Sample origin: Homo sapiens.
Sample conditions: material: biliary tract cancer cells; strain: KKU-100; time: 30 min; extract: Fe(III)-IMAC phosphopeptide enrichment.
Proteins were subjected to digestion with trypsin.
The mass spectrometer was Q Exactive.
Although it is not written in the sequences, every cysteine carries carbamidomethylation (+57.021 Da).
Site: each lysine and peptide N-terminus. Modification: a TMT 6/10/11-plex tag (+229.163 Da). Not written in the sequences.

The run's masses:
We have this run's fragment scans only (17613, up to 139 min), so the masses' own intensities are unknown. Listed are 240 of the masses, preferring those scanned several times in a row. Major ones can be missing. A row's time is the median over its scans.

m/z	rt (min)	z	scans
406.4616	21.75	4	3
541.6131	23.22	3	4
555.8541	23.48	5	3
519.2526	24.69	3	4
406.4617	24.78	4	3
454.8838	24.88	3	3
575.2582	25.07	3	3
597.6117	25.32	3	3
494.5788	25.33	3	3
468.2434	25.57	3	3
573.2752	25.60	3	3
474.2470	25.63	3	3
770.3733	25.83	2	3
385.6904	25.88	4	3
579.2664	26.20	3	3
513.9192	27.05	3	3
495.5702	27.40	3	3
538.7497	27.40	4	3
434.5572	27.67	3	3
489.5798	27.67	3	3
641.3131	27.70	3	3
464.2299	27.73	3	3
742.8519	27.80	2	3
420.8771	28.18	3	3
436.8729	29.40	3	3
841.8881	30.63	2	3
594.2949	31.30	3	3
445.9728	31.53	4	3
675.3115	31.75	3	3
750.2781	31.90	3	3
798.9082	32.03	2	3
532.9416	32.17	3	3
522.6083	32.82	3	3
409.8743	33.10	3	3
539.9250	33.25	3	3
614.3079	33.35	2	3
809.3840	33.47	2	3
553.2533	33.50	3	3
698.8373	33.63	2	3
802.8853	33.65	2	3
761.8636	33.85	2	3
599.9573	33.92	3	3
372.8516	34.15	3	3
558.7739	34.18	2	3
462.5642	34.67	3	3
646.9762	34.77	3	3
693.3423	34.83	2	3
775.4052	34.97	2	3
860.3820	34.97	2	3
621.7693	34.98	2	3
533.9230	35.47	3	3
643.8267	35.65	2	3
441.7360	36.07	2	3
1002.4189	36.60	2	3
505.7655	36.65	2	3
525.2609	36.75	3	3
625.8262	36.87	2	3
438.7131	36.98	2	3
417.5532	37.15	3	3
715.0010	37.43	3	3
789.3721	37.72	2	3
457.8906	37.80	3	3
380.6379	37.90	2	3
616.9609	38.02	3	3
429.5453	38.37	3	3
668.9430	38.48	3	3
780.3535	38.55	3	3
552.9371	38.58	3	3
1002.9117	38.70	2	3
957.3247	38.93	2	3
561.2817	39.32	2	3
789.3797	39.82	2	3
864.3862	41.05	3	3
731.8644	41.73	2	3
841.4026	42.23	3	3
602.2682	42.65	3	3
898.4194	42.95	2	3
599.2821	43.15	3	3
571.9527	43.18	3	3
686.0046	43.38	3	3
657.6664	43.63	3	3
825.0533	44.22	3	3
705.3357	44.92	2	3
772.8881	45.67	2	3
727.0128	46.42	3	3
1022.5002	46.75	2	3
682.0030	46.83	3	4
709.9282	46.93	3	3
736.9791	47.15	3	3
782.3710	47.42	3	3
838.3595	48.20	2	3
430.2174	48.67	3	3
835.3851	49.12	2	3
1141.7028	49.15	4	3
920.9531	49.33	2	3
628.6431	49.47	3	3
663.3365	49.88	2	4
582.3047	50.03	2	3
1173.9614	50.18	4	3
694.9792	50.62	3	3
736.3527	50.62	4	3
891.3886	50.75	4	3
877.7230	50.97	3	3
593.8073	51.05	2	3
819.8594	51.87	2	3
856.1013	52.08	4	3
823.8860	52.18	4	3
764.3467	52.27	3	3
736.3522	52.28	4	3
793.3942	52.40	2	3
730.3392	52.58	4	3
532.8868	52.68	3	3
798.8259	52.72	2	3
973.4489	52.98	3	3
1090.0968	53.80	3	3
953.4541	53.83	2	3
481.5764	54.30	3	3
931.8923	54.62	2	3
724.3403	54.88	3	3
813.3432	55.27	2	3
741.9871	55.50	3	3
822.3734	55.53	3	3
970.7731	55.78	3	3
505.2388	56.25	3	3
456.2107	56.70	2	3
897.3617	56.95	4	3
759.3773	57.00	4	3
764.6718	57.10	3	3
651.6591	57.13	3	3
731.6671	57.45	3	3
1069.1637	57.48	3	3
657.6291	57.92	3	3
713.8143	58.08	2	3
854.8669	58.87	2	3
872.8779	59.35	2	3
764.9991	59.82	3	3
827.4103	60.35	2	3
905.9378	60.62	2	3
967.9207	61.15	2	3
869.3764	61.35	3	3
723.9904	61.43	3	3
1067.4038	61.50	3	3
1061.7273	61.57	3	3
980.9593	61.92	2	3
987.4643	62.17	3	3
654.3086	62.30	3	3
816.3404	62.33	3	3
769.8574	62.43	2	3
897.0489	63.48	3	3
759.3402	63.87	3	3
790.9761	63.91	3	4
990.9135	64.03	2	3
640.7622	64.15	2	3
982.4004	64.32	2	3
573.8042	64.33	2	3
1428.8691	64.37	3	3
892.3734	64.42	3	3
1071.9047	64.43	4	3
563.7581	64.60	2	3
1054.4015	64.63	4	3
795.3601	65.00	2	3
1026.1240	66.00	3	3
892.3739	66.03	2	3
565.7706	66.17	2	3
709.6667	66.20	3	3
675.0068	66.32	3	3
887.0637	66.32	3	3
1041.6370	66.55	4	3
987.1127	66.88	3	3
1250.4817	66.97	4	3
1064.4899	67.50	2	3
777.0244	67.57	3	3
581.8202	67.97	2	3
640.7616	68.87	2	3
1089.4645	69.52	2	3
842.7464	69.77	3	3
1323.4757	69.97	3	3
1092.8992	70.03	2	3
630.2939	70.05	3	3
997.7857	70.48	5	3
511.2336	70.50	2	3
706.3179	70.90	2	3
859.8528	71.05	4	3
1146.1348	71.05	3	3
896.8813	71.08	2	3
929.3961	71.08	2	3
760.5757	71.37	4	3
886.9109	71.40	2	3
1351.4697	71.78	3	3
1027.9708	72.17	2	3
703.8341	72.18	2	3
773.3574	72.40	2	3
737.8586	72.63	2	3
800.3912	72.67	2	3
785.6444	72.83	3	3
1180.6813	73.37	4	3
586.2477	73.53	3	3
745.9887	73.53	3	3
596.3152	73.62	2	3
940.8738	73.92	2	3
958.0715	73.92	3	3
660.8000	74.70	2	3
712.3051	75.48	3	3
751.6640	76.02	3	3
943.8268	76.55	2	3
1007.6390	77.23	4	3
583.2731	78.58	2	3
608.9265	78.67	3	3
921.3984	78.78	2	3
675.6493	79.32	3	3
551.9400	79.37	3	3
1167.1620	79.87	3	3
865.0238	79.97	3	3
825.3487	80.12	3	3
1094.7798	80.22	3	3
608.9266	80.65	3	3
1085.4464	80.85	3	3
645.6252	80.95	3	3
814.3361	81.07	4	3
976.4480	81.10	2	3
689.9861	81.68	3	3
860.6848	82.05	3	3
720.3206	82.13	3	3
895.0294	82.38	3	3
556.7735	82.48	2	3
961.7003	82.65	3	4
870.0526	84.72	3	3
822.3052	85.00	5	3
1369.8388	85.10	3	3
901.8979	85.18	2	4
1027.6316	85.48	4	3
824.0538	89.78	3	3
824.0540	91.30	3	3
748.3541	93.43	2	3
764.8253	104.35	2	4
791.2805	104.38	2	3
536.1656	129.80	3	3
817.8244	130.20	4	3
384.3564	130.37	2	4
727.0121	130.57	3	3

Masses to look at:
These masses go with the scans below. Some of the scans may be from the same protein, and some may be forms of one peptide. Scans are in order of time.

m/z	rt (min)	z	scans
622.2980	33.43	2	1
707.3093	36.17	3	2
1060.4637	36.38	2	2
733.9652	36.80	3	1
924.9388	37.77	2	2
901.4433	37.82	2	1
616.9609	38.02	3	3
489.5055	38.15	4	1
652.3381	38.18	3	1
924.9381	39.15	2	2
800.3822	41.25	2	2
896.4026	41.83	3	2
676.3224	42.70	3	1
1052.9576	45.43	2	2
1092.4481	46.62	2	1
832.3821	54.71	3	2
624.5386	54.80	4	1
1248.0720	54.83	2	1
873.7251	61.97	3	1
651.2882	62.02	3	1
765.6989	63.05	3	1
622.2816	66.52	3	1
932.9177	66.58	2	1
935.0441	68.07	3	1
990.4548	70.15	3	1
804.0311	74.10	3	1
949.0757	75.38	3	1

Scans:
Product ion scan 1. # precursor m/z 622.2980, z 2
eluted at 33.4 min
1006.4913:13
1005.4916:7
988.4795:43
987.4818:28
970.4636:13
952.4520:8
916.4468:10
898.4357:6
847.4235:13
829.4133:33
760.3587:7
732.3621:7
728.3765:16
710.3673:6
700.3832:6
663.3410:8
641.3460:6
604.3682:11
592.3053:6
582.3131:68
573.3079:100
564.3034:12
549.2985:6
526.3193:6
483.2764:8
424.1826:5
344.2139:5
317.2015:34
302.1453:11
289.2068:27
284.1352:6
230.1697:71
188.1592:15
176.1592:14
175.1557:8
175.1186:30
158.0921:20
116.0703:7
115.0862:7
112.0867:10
Fragment assignments:
| m/z | ion |
|---|---|
| 112.0867 | imm R-17 |
| 158.0921 | y1-17 |
| 175.1186 | y1 |
| 230.1697 | whole tag |
| 289.2068 | a1 |
| 302.1453 | y3-17 |
| 317.2015 | b1 |
| 483.2764 | b3-98 |
| 573.3079 | precursor-98^2 |
| 592.3053 | y6 |
| 641.3460 | b5-98 |
| 663.3410 | y7 |
| 728.3765 | b6-98 |
| 732.3621 | y8-98 |
| 829.4133 | y9-98 |
Candidate sequences:
#1 SPS(ph)ASSVGSR (good)
#2 S(ph)PSASSVGSR (speculative)
The doubt is over which residue is modified.
Protein: Transcription intermediary factor 1-alpha (TRIM24, O15164)

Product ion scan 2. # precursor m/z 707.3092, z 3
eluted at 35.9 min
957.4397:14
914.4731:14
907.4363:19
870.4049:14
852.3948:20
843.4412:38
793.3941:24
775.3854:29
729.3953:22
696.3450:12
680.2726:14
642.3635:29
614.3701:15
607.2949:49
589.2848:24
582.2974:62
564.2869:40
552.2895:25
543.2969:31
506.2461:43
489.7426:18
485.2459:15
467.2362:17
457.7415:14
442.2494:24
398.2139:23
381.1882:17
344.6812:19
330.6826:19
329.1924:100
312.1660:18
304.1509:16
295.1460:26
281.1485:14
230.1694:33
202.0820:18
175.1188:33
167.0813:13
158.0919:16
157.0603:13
Fragment assignments:
| m/z | ion |
|---|---|
| 158.0919 | y1-17 |
| 175.1188 | y1 |
| 202.0820 | int. SN |
| 230.1694 | whole tag |
| 312.1660 | y3-17 |
| 329.1924 | y3 |
| 398.2139 | y4-98 |
| 442.2494 | b2-64 |
| 485.2459 | y5-98 |
| 506.2461 | b2 |
| 543.2969 | b3-64 |
| 582.2974 | y6-98 |
| 589.2848 | b3-18 |
| 607.2949 | b3 |
| 642.3635 | b4-64 |
| 680.2726 | y6 |
| 696.3450 | y7-98 |
| 729.3953 | b5-64 |
| 775.3854 | b5-18 |
| 793.3941 | b5 |
| 843.4412 | b6-64 |
| 870.4049 | y9-98 |
| 907.4363 | b6 |
| 914.4731 | b7-64 |
| 957.4397 | y10-98 |
Candidate sequences:
#1 M(ox)ETVSNASSSSNPSS(ph)PGR (firm)
Protein: Sister chromatid cohesion protein PDS5 homolog B (PDS5B, Q9NTI5)

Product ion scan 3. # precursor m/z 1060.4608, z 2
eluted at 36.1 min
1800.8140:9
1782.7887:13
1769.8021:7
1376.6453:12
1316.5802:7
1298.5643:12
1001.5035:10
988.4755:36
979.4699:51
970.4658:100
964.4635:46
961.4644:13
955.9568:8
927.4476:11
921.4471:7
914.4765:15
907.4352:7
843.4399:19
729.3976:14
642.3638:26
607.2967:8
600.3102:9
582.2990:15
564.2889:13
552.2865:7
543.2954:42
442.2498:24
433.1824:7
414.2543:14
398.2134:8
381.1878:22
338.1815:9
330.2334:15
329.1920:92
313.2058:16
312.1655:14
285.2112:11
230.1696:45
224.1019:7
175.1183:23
Same neutral mass as scan 2, at another charge and at about the same time. The peaks in common include that scan's b3, b6, y1 and y3.
Fragment assignments:
| m/z | ion |
|---|---|
| 175.1183 | y1 |
| 230.1696 | whole tag |
| 312.1655 | y3-17 |
| 329.1920 | y3 |
| 398.2134 | y4-98 |
| 442.2498 | b2-64 |
| 543.2954 | b3-64 |
| 582.2990 | y6-98 |
| 607.2967 | b3 |
| 642.3638 | b4-64 |
| 729.3976 | b5-64 |
| 843.4399 | b6-64 |
| 907.4352 | b6 |
| 914.4765 | b7-64 |
| 961.4644 | b7-17 |
| 1001.5035 | b8-64 |
| 1316.5802 | y14-98 |
| 1376.6453 | b12-64 |
Candidate sequences:
#1 M(ox)ETVSNASSSSNPSS(ph)PGR (fair)
#2 M(ox)ETVSNAS(ph)SSSNPSSPGR (speculative)
The doubt is over which residue is modified.
Protein: Sister chromatid cohesion protein PDS5 homolog B (PDS5B, Q9NTI5), if the peptide is right

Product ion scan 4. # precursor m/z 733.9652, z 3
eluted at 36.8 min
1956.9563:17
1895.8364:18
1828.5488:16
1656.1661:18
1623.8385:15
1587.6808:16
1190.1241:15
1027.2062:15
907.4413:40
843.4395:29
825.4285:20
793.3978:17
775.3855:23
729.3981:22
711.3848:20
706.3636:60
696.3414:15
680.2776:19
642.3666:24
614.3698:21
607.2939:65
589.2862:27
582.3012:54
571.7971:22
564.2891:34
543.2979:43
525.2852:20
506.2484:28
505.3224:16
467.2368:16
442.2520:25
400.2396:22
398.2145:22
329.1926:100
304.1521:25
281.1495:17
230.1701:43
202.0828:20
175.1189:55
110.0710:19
Fragment assignments:
| m/z | ion |
|---|---|
| 175.1189 | y1 |
| 202.0828 | int. SN |
| 230.1701 | whole tag |
| 329.1926 | y3 |
| 398.2145 | y4-98 |
| 442.2520 | b2-64 |
| 506.2484 | b2 |
| 543.2979 | b3-64 |
| 582.3012 | y6-98 |
| 589.2862 | b3-18 |
| 607.2939 | b3 |
| 642.3666 | b4-64 |
| 680.2776 | y6 |
| 696.3414 | y7-98 |
| 706.3636 | b4 |
| 729.3981 | b5-64 |
| 775.3855 | b5-18 |
| 793.3978 | b5 |
| 843.4395 | b6-64 |
| 907.4413 | b6 |
Candidate sequences:
#1 M(ox)ETVSNAS(ph)SSSNPSS(ph)PGR (speculative)
#2 M(ox)ETVSNASS(ph)SSNPSS(ph)PGR (speculative)
#3 M(ox)ETVSNASSSS(ph)NPSS(ph)PGR (speculative)
#4 M(ox)ETVSNASSS(ph)SNPSS(ph)PGR (speculative)
The doubt is over which residue is modified.
Protein: Sister chromatid cohesion protein PDS5 homolog B (PDS5B, Q9NTI5)

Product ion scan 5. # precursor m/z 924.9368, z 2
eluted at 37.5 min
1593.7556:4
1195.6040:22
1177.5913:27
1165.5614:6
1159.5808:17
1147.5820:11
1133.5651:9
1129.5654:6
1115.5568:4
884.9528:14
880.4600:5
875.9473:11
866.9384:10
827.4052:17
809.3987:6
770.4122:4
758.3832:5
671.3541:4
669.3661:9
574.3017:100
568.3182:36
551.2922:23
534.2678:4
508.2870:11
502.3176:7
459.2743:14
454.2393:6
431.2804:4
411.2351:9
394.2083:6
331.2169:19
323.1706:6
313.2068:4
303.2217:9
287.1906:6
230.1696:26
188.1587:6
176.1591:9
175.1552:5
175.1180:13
Fragment assignments:
| m/z | ion |
|---|---|
| 175.1180 | y1 |
| 230.1696 | whole tag |
| 303.2217 | a1 |
| 323.1706 | int. PPQ |
| 331.2169 | b1 |
| 394.2083 | int. PPQA |
| 431.2804 | a2 |
| 454.2393 | y4-17 |
| 459.2743 | b2 |
| 551.2922 | y5-17 |
| 568.3182 | y5 |
| 574.3017 | b3 |
| 669.3661 | y6 |
| 671.3541 | b4 |
| 758.3832 | b5 |
| 770.4122 | y7 |
| 827.4052 | b6-98 |
| 875.9473 | precursor-98^2 |
| 1177.5913 | y12-98 |
Candidate sequences:
#1 TQDPSS(ph)PGTTPPQAR (good)
Protein: Chromatin assembly factor 1 subunit B (CHAF1B, Q13112)

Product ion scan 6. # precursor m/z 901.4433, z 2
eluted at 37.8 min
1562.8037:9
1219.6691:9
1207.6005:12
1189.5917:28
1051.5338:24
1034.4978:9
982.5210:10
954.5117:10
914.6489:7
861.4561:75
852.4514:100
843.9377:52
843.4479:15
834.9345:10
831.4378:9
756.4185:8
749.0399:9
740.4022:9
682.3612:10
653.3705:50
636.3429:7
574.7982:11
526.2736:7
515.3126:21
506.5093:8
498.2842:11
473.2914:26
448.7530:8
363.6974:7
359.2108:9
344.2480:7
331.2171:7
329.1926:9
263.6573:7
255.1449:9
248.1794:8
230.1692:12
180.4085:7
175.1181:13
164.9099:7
Fragment assignments:
| m/z | ion |
|---|---|
| 175.1181 | y1 |
| 230.1692 | whole tag |
| 255.1449 | y2-17 |
| 329.1926 | y3 |
| 331.2171 | a1 |
| 359.2108 | b1 |
| 498.2842 | b2-17 |
| 515.3126 | b2 |
| 526.2736 | b8-98^2 |
| 574.7982 | b9-98^2 |
| 636.3429 | y6-17 |
| 653.3705 | y6 |
| 756.4185 | b5 |
| 852.4514 | precursor-98^2 |
| 954.5117 | a7 |
| 982.5210 | b7 |
| 1051.5338 | b8-98 |
| 1189.5917 | y12-98 |
Candidate sequences:
#1 ERPSGPES(ph)PVQGPR (firm)
Protein: Histone-lysine N-methyltransferase 2B (KMT2B, Q9UMN6)

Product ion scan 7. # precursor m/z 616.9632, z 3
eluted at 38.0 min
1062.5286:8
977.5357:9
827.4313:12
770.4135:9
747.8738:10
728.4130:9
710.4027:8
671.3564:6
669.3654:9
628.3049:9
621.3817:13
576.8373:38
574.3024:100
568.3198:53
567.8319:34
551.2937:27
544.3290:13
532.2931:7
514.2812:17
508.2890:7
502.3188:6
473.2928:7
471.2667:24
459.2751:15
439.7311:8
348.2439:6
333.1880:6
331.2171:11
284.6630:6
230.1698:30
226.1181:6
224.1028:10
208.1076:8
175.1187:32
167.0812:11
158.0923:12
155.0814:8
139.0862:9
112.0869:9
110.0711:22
Same neutral mass as scan 5, at another charge. Shared peaks include that scan's b1, b2, b3, b4, y1, y5, y6 and y7.
Fragment assignments:
| m/z | ion |
|---|---|
| 112.0869 | imm R-17 |
| 155.0814 | int. PG |
| 158.0923 | y1-17 |
| 175.1187 | y1 |
| 226.1181 | int. PQ |
| 230.1698 | whole tag |
| 284.6630 | y5^2 |
| 331.2171 | b1 |
| 459.2751 | b2 |
| 471.2667 | y4 |
| 551.2937 | y5-17 |
| 568.3198 | y5 |
| 574.3024 | b3 |
| 669.3654 | y6 |
| 671.3564 | b4 |
| 770.4135 | y7 |
| 827.4313 | y8 |
Candidate sequences:
#1 TQDPSS(ph)PGTTPPQAR (fair)
#2 TQDPS(ph)SPGTTPPQAR (speculative)
The doubt is over which residue is modified.
Protein: Chromatin assembly factor 1 subunit B (CHAF1B, Q13112)

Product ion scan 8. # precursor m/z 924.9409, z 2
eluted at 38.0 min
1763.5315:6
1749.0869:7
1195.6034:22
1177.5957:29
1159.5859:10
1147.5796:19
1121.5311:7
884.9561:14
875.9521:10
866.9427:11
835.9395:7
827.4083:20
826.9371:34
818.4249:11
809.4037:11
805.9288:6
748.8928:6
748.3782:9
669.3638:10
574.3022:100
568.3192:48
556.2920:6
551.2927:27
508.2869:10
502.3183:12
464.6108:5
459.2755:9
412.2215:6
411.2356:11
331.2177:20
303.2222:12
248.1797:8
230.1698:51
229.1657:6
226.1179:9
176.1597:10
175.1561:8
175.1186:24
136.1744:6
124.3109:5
The same precursor as scan 5. Recurring here: scan 5's b1, b2, b3, y1, y5 and y6.
Fragment assignments:
| m/z | ion |
|---|---|
| 175.1186 | y1 |
| 226.1179 | int. PQ |
| 230.1698 | whole tag |
| 303.2222 | a1 |
| 331.2177 | b1 |
| 459.2755 | b2 |
| 551.2927 | y5-17 |
| 556.2920 | b3-18 |
| 568.3192 | y5 |
| 574.3022 | b3 |
| 669.3638 | y6 |
| 827.4083 | b6-98 |
| 875.9521 | precursor-98^2 |
| 1177.5957 | y12-98 |
Candidate sequences:
#1 TQDPSS(ph)PGTTPPQAR (fair)
#2 TQDPS(ph)SPGTTPPQAR (speculative)
#3 TQDPSSPGT(ph)TPPQAR (speculative)
The doubt is over which residue is modified.
Protein: Chromatin assembly factor 1 subunit B (CHAF1B, Q13112)

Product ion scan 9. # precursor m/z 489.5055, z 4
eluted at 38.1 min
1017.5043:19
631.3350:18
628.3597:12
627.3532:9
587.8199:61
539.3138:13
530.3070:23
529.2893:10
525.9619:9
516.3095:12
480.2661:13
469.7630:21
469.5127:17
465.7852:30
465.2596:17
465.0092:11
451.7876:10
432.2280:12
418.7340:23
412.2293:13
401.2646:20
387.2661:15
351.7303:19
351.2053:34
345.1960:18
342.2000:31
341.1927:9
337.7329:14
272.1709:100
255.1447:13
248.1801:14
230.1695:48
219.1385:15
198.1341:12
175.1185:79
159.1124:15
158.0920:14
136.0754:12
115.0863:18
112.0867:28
Fragment assignments:
| m/z | ion |
|---|---|
| 112.0867 | imm R-17 |
| 158.0920 | y1-17 |
| 175.1185 | y1 |
| 230.1695 | whole tag |
| 255.1447 | y2-17 |
| 272.1709 | y2 |
| 341.1927 | y3-98 |
| 342.2000 | y6-98^2 |
| 345.1960 | b1 |
| 351.7303 | b2^2 |
| 401.2646 | b3^2 |
| 465.7852 | b4^2 |
| 530.3070 | b5^2 |
Candidate sequences:
#1 DKVEENSVRS(ph)PR as its M+1 isotope (tentative)
#2 DKVEEN(deam)S(ph)VRSPR (speculative)
Protein: PHD finger protein 3 (PHF3, Q92576)

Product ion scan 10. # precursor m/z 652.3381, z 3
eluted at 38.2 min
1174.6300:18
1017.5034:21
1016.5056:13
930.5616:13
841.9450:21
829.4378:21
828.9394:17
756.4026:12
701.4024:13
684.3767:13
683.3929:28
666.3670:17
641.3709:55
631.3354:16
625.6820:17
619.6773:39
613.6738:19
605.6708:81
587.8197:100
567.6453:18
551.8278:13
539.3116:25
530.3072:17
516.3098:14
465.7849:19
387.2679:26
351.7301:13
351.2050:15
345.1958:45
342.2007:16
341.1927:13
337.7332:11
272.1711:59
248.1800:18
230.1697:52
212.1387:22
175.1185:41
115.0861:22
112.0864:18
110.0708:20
Fragment assignments:
| m/z | ion |
|---|---|
| 112.0864 | imm R-17 |
| 175.1185 | y1 |
| 230.1697 | whole tag |
| 272.1711 | y2 |
| 341.1927 | y3-18 |
| 342.2007 | y6-98^2 |
| 345.1958 | b1 |
| 351.7301 | b2^2 |
| 465.7849 | b4^2 |
| 530.3072 | b5^2 |
| 587.8197 | b6^2 |
| 619.6773 | precursor-98^3 |
| 683.3929 | y6-98 |
| 930.5616 | b4 |
| 1174.6300 | b6 |
Candidate sequences:
#1 DKVEEN(deam)S(ph)VRSPR (fair)
Protein: PHD finger protein 3 (PHF3, Q92576), if the peptide is right

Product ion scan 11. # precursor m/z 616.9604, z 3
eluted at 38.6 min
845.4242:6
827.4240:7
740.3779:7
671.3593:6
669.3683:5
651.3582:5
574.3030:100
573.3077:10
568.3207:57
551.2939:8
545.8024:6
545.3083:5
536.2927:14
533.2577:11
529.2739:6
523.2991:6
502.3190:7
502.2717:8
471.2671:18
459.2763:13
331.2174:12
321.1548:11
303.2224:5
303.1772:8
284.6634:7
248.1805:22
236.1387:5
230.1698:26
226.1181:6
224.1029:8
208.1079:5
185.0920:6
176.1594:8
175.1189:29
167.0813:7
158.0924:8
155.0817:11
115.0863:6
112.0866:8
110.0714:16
Fragment assignments:
| m/z | ion |
|---|---|
| 112.0866 | imm R-17 |
| 155.0817 | int. PG |
| 158.0924 | y1-17 |
| 167.0813 | int. PS-18 |
| 175.1189 | y1 |
| 185.0920 | int. PS |
| 226.1181 | int. PQ |
| 230.1698 | whole tag |
| 236.1387 | y4^2 |
| 284.6634 | y5^2 |
| 303.2224 | a1 |
| 331.2174 | b1 |
| 459.2763 | b2 |
| 471.2671 | y4 |
| 551.2939 | y5-17 |
| 568.3207 | y5 |
| 574.3030 | b3 |
| 651.3582 | y6-18 |
| 669.3683 | y6 |
| 671.3593 | b4 |
| 740.3779 | b5-18 |
Candidate sequences:
#1 TQDPSS(ph)PGTTPPQAR (speculative)
#2 TQDPSSPGT(ph)TPPQAR (speculative)
#3 TQDPSSPGTT(ph)PPQAR (speculative)
#4 TQDPS(ph)SPGTTPPQAR (speculative)
The doubt is over which residue is modified.
Protein: Chromatin assembly factor 1 subunit B (CHAF1B, Q13112)

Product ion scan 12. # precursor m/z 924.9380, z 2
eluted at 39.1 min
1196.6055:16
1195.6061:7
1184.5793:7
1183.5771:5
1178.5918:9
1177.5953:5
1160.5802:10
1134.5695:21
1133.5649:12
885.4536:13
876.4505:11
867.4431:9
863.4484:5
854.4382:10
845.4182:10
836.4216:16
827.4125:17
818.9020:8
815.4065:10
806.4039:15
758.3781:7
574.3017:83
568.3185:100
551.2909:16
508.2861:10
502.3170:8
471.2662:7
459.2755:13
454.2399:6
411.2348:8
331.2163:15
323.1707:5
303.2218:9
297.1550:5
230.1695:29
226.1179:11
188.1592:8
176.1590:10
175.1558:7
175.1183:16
The same precursor as scan 5, but 2 min later. A modification may sit on another residue here, which would move the fragments between the two sites. The peaks in common include scan 5's b1, b2, b3, y1 and y5.
Fragment assignments:
| m/z | ion |
|---|---|
| 175.1183 | y1 |
| 226.1179 | int. PQ |
| 230.1695 | whole tag |
| 297.1550 | int. PQA |
| 303.2218 | a1 |
| 323.1707 | int. PPQ |
| 331.2163 | b1 |
| 454.2399 | y4-17 |
| 459.2755 | b2 |
| 471.2662 | y4 |
| 551.2909 | y5-17 |
| 568.3185 | y5 |
| 574.3017 | b3 |
| 827.4125 | b6-18 |
| 845.4182 | b6 |
| 1177.5953 | y12-98 |
| 1183.5771 | b10-98 |
| 1184.5793 | b10-98 isotope |
Candidate sequences:
#1 TQDPSSPGTT(ph)PPQAR (fair)
#2 TQDPSSPGT(ph)TPPQAR (speculative)
#3 TQDPSS(ph)PGTTPPQAR (speculative)
The doubt is over which residue is modified.
Protein: Chromatin assembly factor 1 subunit B (CHAF1B, Q13112)

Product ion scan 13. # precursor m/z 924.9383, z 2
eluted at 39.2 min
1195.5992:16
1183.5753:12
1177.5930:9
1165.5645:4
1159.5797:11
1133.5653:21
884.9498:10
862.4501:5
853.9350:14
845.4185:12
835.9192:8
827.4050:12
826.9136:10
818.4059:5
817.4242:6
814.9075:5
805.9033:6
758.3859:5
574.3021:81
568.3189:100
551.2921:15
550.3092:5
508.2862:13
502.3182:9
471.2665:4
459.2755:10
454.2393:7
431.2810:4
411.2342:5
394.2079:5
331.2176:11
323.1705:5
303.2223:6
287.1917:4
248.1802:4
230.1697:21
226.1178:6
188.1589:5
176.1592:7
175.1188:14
The same precursor as scan 5, but 2 min later. A modification may sit on another residue here, which would move the fragments between the two sites. Shared peaks include that scan's b1, b2, b3, b5, y1 and y5.
Fragment assignments:
| m/z | ion |
|---|---|
| 175.1188 | y1 |
| 226.1178 | int. PQ |
| 230.1697 | whole tag |
| 303.2223 | a1 |
| 323.1705 | int. PPQ |
| 331.2176 | b1 |
| 394.2079 | int. PPQA |
| 431.2810 | a2 |
| 454.2393 | y4-17 |
| 459.2755 | b2 |
| 471.2665 | y4 |
| 551.2921 | y5-17 |
| 568.3189 | y5 |
| 574.3021 | b3 |
| 758.3859 | b5 |
| 817.4242 | a6 |
| 827.4050 | b6-18 |
| 845.4185 | b6 |
| 1177.5930 | y12-98 |
| 1183.5753 | b10-98 |
Candidate sequences:
#1 TQDPSSPGTT(ph)PPQAR (good)
#2 TQDPSSPGT(ph)TPPQAR (speculative)
The doubt is over which residue is modified.
Protein: Chromatin assembly factor 1 subunit B (CHAF1B, Q13112)

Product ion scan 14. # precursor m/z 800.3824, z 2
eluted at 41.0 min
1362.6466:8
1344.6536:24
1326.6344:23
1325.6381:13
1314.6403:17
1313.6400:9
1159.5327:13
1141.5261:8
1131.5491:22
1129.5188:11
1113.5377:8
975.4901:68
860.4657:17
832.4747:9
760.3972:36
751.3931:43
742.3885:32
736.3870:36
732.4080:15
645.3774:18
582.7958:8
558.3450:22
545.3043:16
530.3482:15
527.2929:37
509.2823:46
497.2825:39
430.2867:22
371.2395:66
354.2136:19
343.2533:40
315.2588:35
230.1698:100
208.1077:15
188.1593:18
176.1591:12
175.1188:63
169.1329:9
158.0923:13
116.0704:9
Fragment assignments:
| m/z | ion |
|---|---|
| 158.0923 | y1-17 |
| 175.1188 | y1 |
| 230.1698 | whole tag |
| 315.2588 | a1 |
| 343.2533 | b1 |
| 354.2136 | y3-17 |
| 371.2395 | y3 |
| 430.2867 | b2 |
| 527.2929 | y5-98 |
| 530.3482 | a3 |
| 558.3450 | b3 |
| 645.3774 | b4 |
| 732.4080 | b5 |
| 751.3931 | precursor-98^2 |
| 832.4747 | a6 |
| 860.4657 | b6 |
| 975.4901 | b7 |
| 1131.5491 | b9-98 |
| 1159.5327 | y11-98 |
Candidate sequences:
#1 LSQSSQDSS(ph)PVR (good)
Protein: Histone acetyltransferase KAT7 (KAT7, O95251)

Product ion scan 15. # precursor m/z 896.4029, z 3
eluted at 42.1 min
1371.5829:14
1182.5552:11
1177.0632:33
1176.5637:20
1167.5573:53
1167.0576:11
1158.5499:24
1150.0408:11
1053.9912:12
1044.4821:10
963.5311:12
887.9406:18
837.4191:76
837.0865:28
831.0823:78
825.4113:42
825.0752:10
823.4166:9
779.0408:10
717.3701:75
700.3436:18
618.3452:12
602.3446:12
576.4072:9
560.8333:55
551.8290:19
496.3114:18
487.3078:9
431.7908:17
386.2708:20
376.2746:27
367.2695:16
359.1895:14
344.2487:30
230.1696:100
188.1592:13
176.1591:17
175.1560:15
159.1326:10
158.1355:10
Fragment assignments:
| m/z | ion |
|---|---|
| 230.1696 | whole tag |
| 376.2746 | y1 |
| 431.7908 | y3^2 |
| 487.3078 | y2-18 |
| 496.3114 | y4^2 |
| 551.8290 | y5-18^2 |
| 560.8333 | y5^2 |
Candidate sequences:
#1 S(ph)NGHAS(ph)TDQLS(ph)EEKEK (speculative)
#2 SNGHAS(ph)T(ph)DQLS(ph)EEKEK (speculative)
#3 S(ph)NGHAST(ph)DQLS(ph)EEKEK (speculative)
#4 S(ph)NGHAS(ph)T(ph)DQLSEEKEK (speculative)
The doubt is over which residue is modified.
Protein: Ras-related protein Rab-27A (RAB27A, P51159), if the peptide is right

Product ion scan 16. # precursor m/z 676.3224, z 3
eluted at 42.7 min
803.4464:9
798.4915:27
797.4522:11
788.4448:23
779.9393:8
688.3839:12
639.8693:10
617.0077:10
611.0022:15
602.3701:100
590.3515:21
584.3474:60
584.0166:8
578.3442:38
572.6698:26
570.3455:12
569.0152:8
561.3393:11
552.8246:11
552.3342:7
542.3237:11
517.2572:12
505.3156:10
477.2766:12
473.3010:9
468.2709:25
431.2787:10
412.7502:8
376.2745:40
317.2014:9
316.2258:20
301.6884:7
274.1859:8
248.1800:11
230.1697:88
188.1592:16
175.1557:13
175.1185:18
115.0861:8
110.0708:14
Fragment assignments:
| m/z | ion |
|---|---|
| 230.1697 | whole tag |
| 301.6884 | y3^2 |
| 317.2014 | b1 |
| 376.2745 | y1 |
| 473.3010 | b2 |
| 505.3156 | y2 |
| 542.3237 | b3-98 |
| 602.3701 | y3 |
| 798.4915 | y5 |
Candidate sequences:
#1 SRS(ph)VS(ph)RS(ph)PVPEK (good)
Protein: Serine/arginine-rich splicing factor 5 (SRSF5, Q13243)

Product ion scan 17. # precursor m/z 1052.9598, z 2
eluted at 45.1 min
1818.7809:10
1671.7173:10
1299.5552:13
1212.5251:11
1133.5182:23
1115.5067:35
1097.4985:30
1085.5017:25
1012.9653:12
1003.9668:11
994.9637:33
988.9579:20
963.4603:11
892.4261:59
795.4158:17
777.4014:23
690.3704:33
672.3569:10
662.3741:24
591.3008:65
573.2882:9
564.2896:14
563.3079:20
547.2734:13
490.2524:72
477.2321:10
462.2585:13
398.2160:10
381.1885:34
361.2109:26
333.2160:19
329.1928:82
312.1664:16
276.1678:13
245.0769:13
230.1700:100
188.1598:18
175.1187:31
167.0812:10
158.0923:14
Relative to scan 2, the neutral mass is about 15.00 Da lighter. The peaks in common include that scan's y1 and y3. Shifted by that mass: scan 2's b6 to 892.4261.
Fragment assignments:
| m/z | ion |
|---|---|
| 158.0923 | y1-17 |
| 175.1187 | y1 |
| 230.1700 | whole tag |
| 312.1664 | y3-17 |
| 329.1928 | y3 |
| 333.2160 | a1 |
| 361.2109 | b1 |
| 398.2160 | y4-18 |
| 462.2585 | a2 |
| 490.2524 | b2 |
| 563.3079 | a3 |
| 573.2882 | b3-18 |
| 591.3008 | b3 |
| 662.3741 | a4 |
| 672.3569 | b4-18 |
| 690.3704 | b4 |
| 777.4014 | b5 |
| 892.4261 | b6 |
| 963.4603 | b7 |
| 1003.9668 | precursor-98^2 |
| 1115.5067 | y12-98 |
Candidate sequences:
#1 METVSN(deam)AS(ph)SSSNPSSPGR (good)
#2 METVSNASSSSNPSS(ph)PGR as its M+1 isotope (speculative)
Protein: Sister chromatid cohesion protein PDS5 homolog B (PDS5B, Q9NTI5)

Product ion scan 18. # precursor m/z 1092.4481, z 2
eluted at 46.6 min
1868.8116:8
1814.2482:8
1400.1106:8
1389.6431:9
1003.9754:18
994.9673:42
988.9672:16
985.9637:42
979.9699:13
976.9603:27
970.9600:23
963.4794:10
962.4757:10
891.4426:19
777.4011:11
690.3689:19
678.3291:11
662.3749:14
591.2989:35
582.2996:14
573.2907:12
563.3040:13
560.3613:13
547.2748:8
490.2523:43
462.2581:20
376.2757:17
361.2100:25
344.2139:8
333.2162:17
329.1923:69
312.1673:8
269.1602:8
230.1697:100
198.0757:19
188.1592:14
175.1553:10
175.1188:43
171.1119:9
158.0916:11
Fragment assignments:
| m/z | ion |
|---|---|
| 158.0916 | y1-17 |
| 175.1188 | y1 |
| 230.1697 | whole tag |
| 312.1673 | y3-17 |
| 329.1923 | y3 |
| 333.2162 | a1 |
| 361.2100 | b1 |
| 462.2581 | a2 |
| 490.2523 | b2 |
| 563.3040 | a3 |
| 573.2907 | b3-18 |
| 582.2996 | y6-98 |
| 591.2989 | b3 |
| 662.3749 | a4 |
| 690.3689 | b4 |
| 777.4011 | b5 |
| 891.4426 | b6 |
| 962.4757 | b7 |
| 963.4794 | b7 isotope |
Candidate sequences:
#1 METVSNAS(ph)SSSNPSS(ph)PGR (speculative)
#2 METVSNASS(ph)SSNPSS(ph)PGR (speculative)
#3 METVSNASSS(ph)SNPSS(ph)PGR (speculative)
#4 METVSNASSSS(ph)NPSS(ph)PGR (speculative)
The doubt is over which residue is modified.
Protein: Sister chromatid cohesion protein PDS5 homolog B (PDS5B, Q9NTI5)

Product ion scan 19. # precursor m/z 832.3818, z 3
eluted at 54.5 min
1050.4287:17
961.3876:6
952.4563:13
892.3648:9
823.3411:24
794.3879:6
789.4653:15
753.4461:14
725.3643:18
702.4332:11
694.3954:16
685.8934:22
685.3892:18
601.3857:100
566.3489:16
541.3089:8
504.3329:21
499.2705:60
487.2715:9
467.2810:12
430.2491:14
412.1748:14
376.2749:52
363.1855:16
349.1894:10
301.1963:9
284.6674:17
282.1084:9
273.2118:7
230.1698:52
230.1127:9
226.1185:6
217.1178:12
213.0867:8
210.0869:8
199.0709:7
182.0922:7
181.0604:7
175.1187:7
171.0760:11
Fragment assignments:
| m/z | ion |
|---|---|
| 226.1185 | int. PQ |
| 230.1127 | int. TQ |
| 230.1698 | whole tag |
| 273.2118 | a1 |
| 301.1963 | y3^2 |
| 376.2749 | y1 |
| 430.2491 | b2 |
| 499.2705 | b3-98 |
| 504.3329 | y2 |
| 601.3857 | y3 |
| 702.4332 | y4 |
| 725.3643 | b5-98 |
| 789.4653 | y5 |
| 823.3411 | b5 |
| 892.3648 | b6-98 |
| 1050.4287 | b8-98 |
Candidate sequences:
#1 AES(ph)PES(ph)SAIESTQSTPQK (tentative)
#2 AES(ph)PESS(ph)AIESTQSTPQK (speculative)
#3 AES(ph)PESSAIES(ph)TQSTPQK (speculative)
#4 AES(ph)PESSAIEST(ph)QSTPQK (speculative)
The doubt is over which residue is modified.
Protein: Sister chromatid cohesion protein PDS5 homolog B (PDS5B, Q9NTI5)

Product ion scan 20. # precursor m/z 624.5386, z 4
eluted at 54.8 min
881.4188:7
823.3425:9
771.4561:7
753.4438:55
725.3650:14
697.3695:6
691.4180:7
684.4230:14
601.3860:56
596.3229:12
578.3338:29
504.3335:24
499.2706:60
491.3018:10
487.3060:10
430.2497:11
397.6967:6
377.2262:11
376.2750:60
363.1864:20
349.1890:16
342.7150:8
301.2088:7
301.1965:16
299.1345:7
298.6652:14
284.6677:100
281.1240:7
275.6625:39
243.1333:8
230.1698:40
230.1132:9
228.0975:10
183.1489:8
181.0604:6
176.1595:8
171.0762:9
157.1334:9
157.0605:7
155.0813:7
Fragment assignments:
| m/z | ion |
|---|---|
| 230.1132 | int. TQ |
| 230.1698 | whole tag |
| 243.1333 | int. IE |
| 301.1965 | y3^2 |
| 301.2088 | b1 |
| 342.7150 | y4-98^2 |
| 376.2750 | y1 |
| 430.2497 | b2 |
| 487.3060 | y2-17 |
| 499.2706 | b3-98 |
| 504.3335 | y2 |
| 596.3229 | b4-98 |
| 601.3860 | y3 |
| 684.4230 | y4-98 |
| 725.3650 | b5-98 |
| 771.4561 | y5-98 |
| 823.3425 | b5 |
Candidate sequences:
#1 AES(ph)PESSAIESTQST(ph)PQK (good)
Protein: Sister chromatid cohesion protein PDS5 homolog B (PDS5B, Q9NTI5)

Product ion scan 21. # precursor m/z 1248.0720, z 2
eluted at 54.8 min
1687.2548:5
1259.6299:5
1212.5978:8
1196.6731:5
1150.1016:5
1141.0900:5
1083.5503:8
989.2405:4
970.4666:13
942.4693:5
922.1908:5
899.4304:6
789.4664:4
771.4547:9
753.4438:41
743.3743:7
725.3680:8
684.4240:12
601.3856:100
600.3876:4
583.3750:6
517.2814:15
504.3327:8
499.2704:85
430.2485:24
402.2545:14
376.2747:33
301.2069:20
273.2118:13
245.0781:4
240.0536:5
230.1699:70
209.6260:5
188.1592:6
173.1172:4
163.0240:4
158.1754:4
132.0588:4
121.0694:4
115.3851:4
Fragment assignments:
| m/z | ion |
|---|---|
| 230.1699 | whole tag |
| 273.2118 | a1 |
| 301.2069 | b1 |
| 376.2747 | y1 |
| 402.2545 | a2 |
| 430.2485 | b2 |
| 499.2704 | b3-18 |
| 504.3327 | y2 |
| 517.2814 | b3 |
| 583.3750 | y3-18 |
| 601.3856 | y3 |
| 684.4240 | y4-98 |
| 725.3680 | b5-18 |
| 743.3743 | b5 |
| 771.4547 | y5-98 |
| 899.4304 | b7-98 |
| 970.4666 | b8-98 |
| 1083.5503 | b9-98 |
| 1212.5978 | b10-98 |
Candidate sequences:
#1 AESPES(ph)SAIESTQST(ph)PQK (tentative)
#2 AESPESS(ph)AIESTQST(ph)PQK (speculative)
#3 AESPES(ph)SAIES(ph)TQSTPQK (speculative)
The doubt is over which residue is modified.
Protein: Sister chromatid cohesion protein PDS5 homolog B (PDS5B, Q9NTI5), if the peptide is right

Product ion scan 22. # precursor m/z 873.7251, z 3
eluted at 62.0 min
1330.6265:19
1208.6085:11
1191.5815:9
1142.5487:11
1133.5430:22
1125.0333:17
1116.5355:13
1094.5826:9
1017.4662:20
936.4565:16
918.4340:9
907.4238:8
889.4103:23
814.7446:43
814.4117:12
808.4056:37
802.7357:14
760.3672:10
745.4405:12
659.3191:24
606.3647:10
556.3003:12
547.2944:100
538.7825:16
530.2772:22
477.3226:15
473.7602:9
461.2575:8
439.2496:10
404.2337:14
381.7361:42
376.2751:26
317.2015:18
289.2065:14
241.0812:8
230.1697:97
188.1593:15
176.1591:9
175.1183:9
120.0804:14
Fragment assignments:
| m/z | ion |
|---|---|
| 120.0804 | imm F |
| 230.1697 | whole tag |
| 289.2065 | a1 |
| 317.2015 | b1 |
| 376.2751 | y1 |
| 381.7361 | y4^2 |
| 404.2337 | b2 |
| 439.2496 | y5^2 |
| 461.2575 | b3 |
| 473.7602 | y6-98^2 |
| 477.3226 | y2 |
| 530.2772 | b4-98 |
| 547.2944 | y7-98^2 |
| 606.3647 | y3 |
| 659.3191 | b5-98 |
| 745.4405 | y4-17 |
| 760.3672 | b6-98 |
| 889.4103 | b7-98 |
| 1017.4662 | b8-98 |
| 1116.5355 | b9-98 |
| 1208.6085 | y8-98 |
| 1330.6265 | b11-98 |
Candidate sequences:
#1 SSGS(ph)ETEQVVDFS(ph)DRETK (good)
#2 SSGSET(ph)EQVVDFS(ph)DRETK (speculative)
The doubt is over which residue is modified.
Protein: Histone acetyltransferase KAT7 (KAT7, O95251)

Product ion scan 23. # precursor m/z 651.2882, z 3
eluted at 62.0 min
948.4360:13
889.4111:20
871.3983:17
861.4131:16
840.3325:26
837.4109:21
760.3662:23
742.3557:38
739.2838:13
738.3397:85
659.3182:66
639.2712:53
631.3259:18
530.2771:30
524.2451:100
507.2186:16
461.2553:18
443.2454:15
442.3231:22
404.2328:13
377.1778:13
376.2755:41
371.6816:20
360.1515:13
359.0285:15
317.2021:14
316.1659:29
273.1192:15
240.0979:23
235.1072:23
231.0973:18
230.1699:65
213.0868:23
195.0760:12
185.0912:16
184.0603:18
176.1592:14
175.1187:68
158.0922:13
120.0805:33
Relative to scan 22, this peptide measures about 667.31 Da lighter. Shared peaks include scan 22's b1, b2 and b3.
Fragment assignments:
| m/z | ion |
|---|---|
| 120.0805 | imm F |
| 158.0922 | y1-17 |
| 175.1187 | y1 |
| 213.0868 | int. ET-18 |
| 230.1699 | whole tag |
| 231.0973 | int. ET |
| 235.1072 | int. FS |
| 273.1192 | y2-17 |
| 317.2021 | b1 |
| 360.1515 | y3-17 |
| 377.1778 | y3 |
| 404.2328 | b2 |
| 443.2454 | b3-18 |
| 461.2553 | b3 |
| 507.2186 | y4-17 |
| 524.2451 | y4 |
| 530.2771 | b4-98 |
| 639.2712 | y5 |
| 659.3182 | b5-98 |
| 738.3397 | y6 |
| 739.2838 | b5-18 |
| 760.3662 | b6-98 |
| 837.4109 | y7 |
| 840.3325 | b6-18 |
| 889.4111 | b7-98 |
| 948.4360 | y8-17 |
Candidate sequences:
#1 SSGS(ph)ETEQVVDFSDR (good)
Protein: Histone acetyltransferase KAT7 (KAT7, O95251)

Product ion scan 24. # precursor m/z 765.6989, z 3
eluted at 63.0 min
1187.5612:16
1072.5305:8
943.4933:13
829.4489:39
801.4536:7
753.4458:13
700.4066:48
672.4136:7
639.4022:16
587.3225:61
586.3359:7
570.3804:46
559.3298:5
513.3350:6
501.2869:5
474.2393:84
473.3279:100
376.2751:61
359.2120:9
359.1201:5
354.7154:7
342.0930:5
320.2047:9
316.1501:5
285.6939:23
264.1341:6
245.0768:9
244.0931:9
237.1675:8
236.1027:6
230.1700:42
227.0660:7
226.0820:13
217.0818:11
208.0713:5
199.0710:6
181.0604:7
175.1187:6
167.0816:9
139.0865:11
Fragment assignments:
| m/z | ion |
|---|---|
| 217.0818 | int. ED-28 |
| 226.0820 | int. EN-18 |
| 227.0660 | int. ED-18 |
| 230.1700 | whole tag |
| 237.1675 | y2^2 |
| 244.0931 | int. EN |
| 245.0768 | int. ED |
| 285.6939 | y3^2 |
| 320.2047 | y4-98^2 |
| 359.1201 | int. NED |
| 359.2120 | b1 |
| 376.2751 | y1 |
| 473.3279 | y2 |
| 474.2393 | b2 |
| 559.3298 | a3 |
| 570.3804 | y3 |
| 587.3225 | b3 |
| 639.4022 | y4-98 |
| 672.4136 | a4 |
| 700.4066 | b4 |
| 753.4458 | y5-98 |
| 801.4536 | a5 |
| 829.4489 | b5 |
| 943.4933 | b6 |
| 1072.5305 | b7 |
| 1187.5612 | b8 |
Candidate sequences:
#1 EDILENEDEQNS(ph)PPK (firm)
Protein: Sister chromatid cohesion protein PDS5 homolog B (PDS5B, Q9NTI5)

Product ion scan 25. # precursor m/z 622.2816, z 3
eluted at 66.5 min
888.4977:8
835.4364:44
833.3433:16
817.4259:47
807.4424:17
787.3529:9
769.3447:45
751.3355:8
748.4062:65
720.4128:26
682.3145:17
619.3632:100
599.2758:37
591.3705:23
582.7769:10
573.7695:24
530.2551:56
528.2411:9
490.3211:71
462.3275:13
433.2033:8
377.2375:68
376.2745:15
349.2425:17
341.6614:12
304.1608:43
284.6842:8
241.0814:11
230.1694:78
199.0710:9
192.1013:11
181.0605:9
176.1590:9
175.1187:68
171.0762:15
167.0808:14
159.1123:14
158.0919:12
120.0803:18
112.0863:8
Fragment assignments:
| m/z | ion |
|---|---|
| 112.0863 | imm R-17 |
| 120.0803 | imm F |
| 158.0919 | y1-17 |
| 175.1187 | y1 |
| 230.1694 | whole tag |
| 304.1608 | y2 |
| 349.2425 | a1 |
| 377.2375 | b1 |
| 433.2033 | y3 |
| 462.3275 | a2 |
| 490.3211 | b2 |
| 530.2551 | y4 |
| 591.3705 | a3 |
| 599.2758 | y5-98 |
| 619.3632 | b3 |
| 720.4128 | a4 |
| 748.4062 | b4 |
| 807.4424 | a5 |
| 817.4259 | b5-18 |
| 833.3433 | y7-98 |
| 835.4364 | b5 |
Candidate sequences:
#1 FLEESVSM(ox)S(ph)PEER (good)
Protein: Ubiquitin carboxyl-terminal hydrolase isozyme L3 (UCHL3, P15374)

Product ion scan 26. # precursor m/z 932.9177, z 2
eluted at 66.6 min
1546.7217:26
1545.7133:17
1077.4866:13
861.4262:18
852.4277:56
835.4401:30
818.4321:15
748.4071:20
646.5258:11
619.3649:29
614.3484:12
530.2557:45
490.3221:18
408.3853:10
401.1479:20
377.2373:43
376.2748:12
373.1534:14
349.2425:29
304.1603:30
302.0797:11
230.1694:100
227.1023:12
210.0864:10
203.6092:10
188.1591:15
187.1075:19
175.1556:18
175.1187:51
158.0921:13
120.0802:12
The same neutral mass as scan 25, in a different charge state and at about the same time. Shared peaks include that scan's b1, b2, b3, b4, b5, y1, y2 and y4.
Fragment assignments:
| m/z | ion |
|---|---|
| 120.0802 | imm F |
| 158.0921 | y1-17 |
| 175.1187 | y1 |
| 187.1075 | int. SV |
| 227.1023 | int. PE |
| 230.1694 | whole tag |
| 304.1603 | y2 |
| 349.2425 | a1 |
| 377.2373 | b1 |
| 490.3221 | b2 |
| 530.2557 | y4 |
| 619.3649 | b3 |
| 748.4071 | b4 |
| 835.4401 | b5 |
Candidate sequences:
#1 FLEESVSM(ox)S(ph)PEER (fair)
#2 FLEESVS(ph)M(ox)SPEER (speculative)
The doubt is over which residue is modified.
Protein: Ubiquitin carboxyl-terminal hydrolase isozyme L3 (UCHL3, P15374)

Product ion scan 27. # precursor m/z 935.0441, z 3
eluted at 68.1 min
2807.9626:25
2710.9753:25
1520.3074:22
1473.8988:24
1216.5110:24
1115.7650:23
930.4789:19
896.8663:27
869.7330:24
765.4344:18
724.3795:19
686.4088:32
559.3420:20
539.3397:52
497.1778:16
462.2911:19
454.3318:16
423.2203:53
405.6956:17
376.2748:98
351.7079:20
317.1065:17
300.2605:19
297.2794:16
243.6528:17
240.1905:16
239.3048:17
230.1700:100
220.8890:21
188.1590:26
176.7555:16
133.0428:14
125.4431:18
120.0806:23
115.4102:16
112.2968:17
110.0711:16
Fragment assignments:
| m/z | ion |
|---|---|
| 120.0806 | imm F |
| 133.0428 | imm C(cam) |
| 230.1700 | whole tag |
| 376.2748 | y1 |
| 423.2203 | b5^2 |
| 539.3397 | y2 |
| 686.4088 | y3 |
| 930.4789 | y5 |
Candidate sequences:
#1 TNREDCFES(ph)ES(ph)EDEFYK (good)
Protein: G-protein coupled receptor-associated sorting protein 2 (GPRASP2, Q96D09)

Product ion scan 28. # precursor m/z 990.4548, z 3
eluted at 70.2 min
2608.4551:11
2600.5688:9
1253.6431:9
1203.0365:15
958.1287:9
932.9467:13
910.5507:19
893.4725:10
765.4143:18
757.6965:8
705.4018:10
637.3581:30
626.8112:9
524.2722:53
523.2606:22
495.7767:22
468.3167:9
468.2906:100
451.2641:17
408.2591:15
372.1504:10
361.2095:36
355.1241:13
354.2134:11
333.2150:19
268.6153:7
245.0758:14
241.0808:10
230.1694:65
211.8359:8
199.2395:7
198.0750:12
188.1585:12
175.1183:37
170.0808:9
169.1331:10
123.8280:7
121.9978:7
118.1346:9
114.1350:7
Fragment assignments:
| m/z | ion |
|---|---|
| 175.1183 | y1 |
| 230.1694 | whole tag |
| 245.0758 | int. DE |
| 333.2150 | a1 |
| 354.2134 | y3-17 |
| 361.2095 | b1 |
| 372.1504 | int. QQD |
| 451.2641 | y4-17 |
| 468.2906 | y4 |
| 495.7767 | y9-98^2 |
| 524.2722 | b2 |
| 637.3581 | b3 |
| 705.4018 | y7-98 |
| 765.4143 | b4 |
| 893.4725 | b5 |
Candidate sequences:
#1 MYLQQDELEEEEDERGPT(ph)PPVR (good)
Protein: Roundabout homolog 1 (ROBO1, Q9Y6N7)

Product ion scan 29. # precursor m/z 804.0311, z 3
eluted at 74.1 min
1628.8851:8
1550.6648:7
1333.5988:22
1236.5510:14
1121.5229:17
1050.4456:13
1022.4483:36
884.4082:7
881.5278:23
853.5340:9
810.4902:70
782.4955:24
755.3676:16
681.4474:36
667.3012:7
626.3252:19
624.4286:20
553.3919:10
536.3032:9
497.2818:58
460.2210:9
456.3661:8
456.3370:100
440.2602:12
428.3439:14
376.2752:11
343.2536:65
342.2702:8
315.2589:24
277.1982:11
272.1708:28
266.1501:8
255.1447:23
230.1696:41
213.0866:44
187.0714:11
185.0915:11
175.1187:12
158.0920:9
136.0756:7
Fragment assignments:
| m/z | ion |
|---|---|
| 158.0920 | y1-17 |
| 175.1187 | y1 |
| 185.0915 | int. PD-28 |
| 187.0714 | int. GE |
| 213.0866 | int. PD |
| 230.1696 | whole tag |
| 255.1447 | y2-17 |
| 266.1501 | int. PAP |
| 272.1708 | y2 |
| 315.2589 | a1 |
| 343.2536 | b1 |
| 428.3439 | a2 |
| 440.2602 | y4 |
| 456.3370 | b2 |
| 497.2818 | y5 |
| 553.3919 | b3 |
| 624.4286 | b4 |
| 626.3252 | y6 |
| 681.4474 | b5 |
| 755.3676 | y7 |
| 782.4955 | a6 |
| 810.4902 | b6 |
| 853.5340 | a7 |
| 881.5278 | b7 |
| 884.4082 | y8 |
Candidate sequences:
#1 LLPAGEAPDVS(ph)S(ph)EEEGPAPR (firm)
Protein: Atos homolog protein B (ATOSB, Q7L5A3)

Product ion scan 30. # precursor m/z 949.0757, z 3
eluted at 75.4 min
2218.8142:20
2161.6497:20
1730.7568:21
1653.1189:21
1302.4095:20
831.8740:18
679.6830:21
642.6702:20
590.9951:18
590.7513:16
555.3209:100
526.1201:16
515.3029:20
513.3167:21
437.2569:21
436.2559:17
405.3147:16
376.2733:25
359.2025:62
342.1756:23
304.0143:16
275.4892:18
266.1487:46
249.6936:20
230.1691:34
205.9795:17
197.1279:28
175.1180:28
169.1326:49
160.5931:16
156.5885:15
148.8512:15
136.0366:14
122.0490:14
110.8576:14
Fragment assignments: nothing assigned
Candidate sequences: unidentified

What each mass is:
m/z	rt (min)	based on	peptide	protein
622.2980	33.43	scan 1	SPS(ph)ASSVGSR (site uncertain)	TRIM24
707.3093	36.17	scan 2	M(ox)ETVSNASSSSNPSS(ph)PGR	PDS5B
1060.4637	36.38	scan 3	M(ox)ETVSNASSSSNPSS(ph)PGR (uncertain)	PDS5B, if the peptide is right
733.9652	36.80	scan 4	M(ox)ETVSNAS(ph)SSSNPSS(ph)PGR (site uncertain)	PDS5B
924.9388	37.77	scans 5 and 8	TQDPSS(ph)PGTTPPQAR	CHAF1B
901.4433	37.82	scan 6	ERPSGPES(ph)PVQGPR	KMT2B
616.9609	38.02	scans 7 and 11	TQDPSS(ph)PGTTPPQAR (site uncertain)	CHAF1B
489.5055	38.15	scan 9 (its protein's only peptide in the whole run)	DKVEENSVRS(ph)PR as its M+1 isotope (modification uncertain)	PHF3 (rests on one peptide)
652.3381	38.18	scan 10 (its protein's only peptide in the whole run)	DKVEEN(deam)S(ph)VRSPR (uncertain)	PHF3, if the peptide is right (rests on one peptide)
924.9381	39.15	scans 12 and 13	TQDPSSPGTT(ph)PPQAR (site uncertain)	CHAF1B
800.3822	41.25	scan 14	LSQSSQDSS(ph)PVR	KAT7
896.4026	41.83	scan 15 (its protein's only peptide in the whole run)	S(ph)NGHAS(ph)TDQLS(ph)EEKEK (only a guess)	RAB27A, if the peptide is right (rests on one peptide)
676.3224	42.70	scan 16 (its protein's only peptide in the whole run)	SRS(ph)VS(ph)RS(ph)PVPEK	SRSF5 (rests on one peptide)
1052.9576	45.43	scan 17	METVSN(deam)AS(ph)SSSNPSSPGR (modification uncertain)	PDS5B
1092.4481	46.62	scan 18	METVSNAS(ph)SSSNPSS(ph)PGR (site uncertain)	PDS5B
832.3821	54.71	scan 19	AES(ph)PES(ph)SAIESTQSTPQK (site uncertain)	PDS5B
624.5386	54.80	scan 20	AES(ph)PESSAIESTQST(ph)PQK	PDS5B
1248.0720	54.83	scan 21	AESPES(ph)SAIESTQST(ph)PQK (only a guess)	PDS5B, if the peptide is right
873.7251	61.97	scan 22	SSGS(ph)ETEQVVDFS(ph)DRETK (site uncertain)	KAT7
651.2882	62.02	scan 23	SSGS(ph)ETEQVVDFSDR	KAT7
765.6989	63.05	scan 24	EDILENEDEQNS(ph)PPK	PDS5B
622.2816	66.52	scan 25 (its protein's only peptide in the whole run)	FLEESVSM(ox)S(ph)PEER	UCHL3 (rests on one peptide)
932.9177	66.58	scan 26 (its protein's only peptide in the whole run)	FLEESVSM(ox)S(ph)PEER (site uncertain)	UCHL3 (rests on one peptide)
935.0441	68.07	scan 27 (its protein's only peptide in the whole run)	TNREDCFES(ph)ES(ph)EDEFYK	GPRASP2 (rests on one peptide)
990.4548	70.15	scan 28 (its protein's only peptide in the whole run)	MYLQQDELEEEEDERGPT(ph)PPVR	ROBO1 (rests on one peptide)
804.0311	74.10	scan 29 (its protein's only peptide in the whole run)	LLPAGEAPDVS(ph)S(ph)EEEGPAPR	ATOSB (rests on one peptide)
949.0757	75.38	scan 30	unknown	-

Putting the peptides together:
- Scans 2, 4, 17, 18, 19, 20 and 24: 3 peptides of Sister chromatid cohesion protein PDS5 homolog B (PDS5B, Q9NTI5). These scans cover residues 1152-1169, 1272-1286 and 1356-1373 of its 1447 residues. Scans 3 and 21 may belong here too.
- Scans 14, 22 and 23: 3 peptides of Histone acetyltransferase KAT7 (KAT7, O95251). These scans cover residues 49-60 and 99-116 of its 611 residues.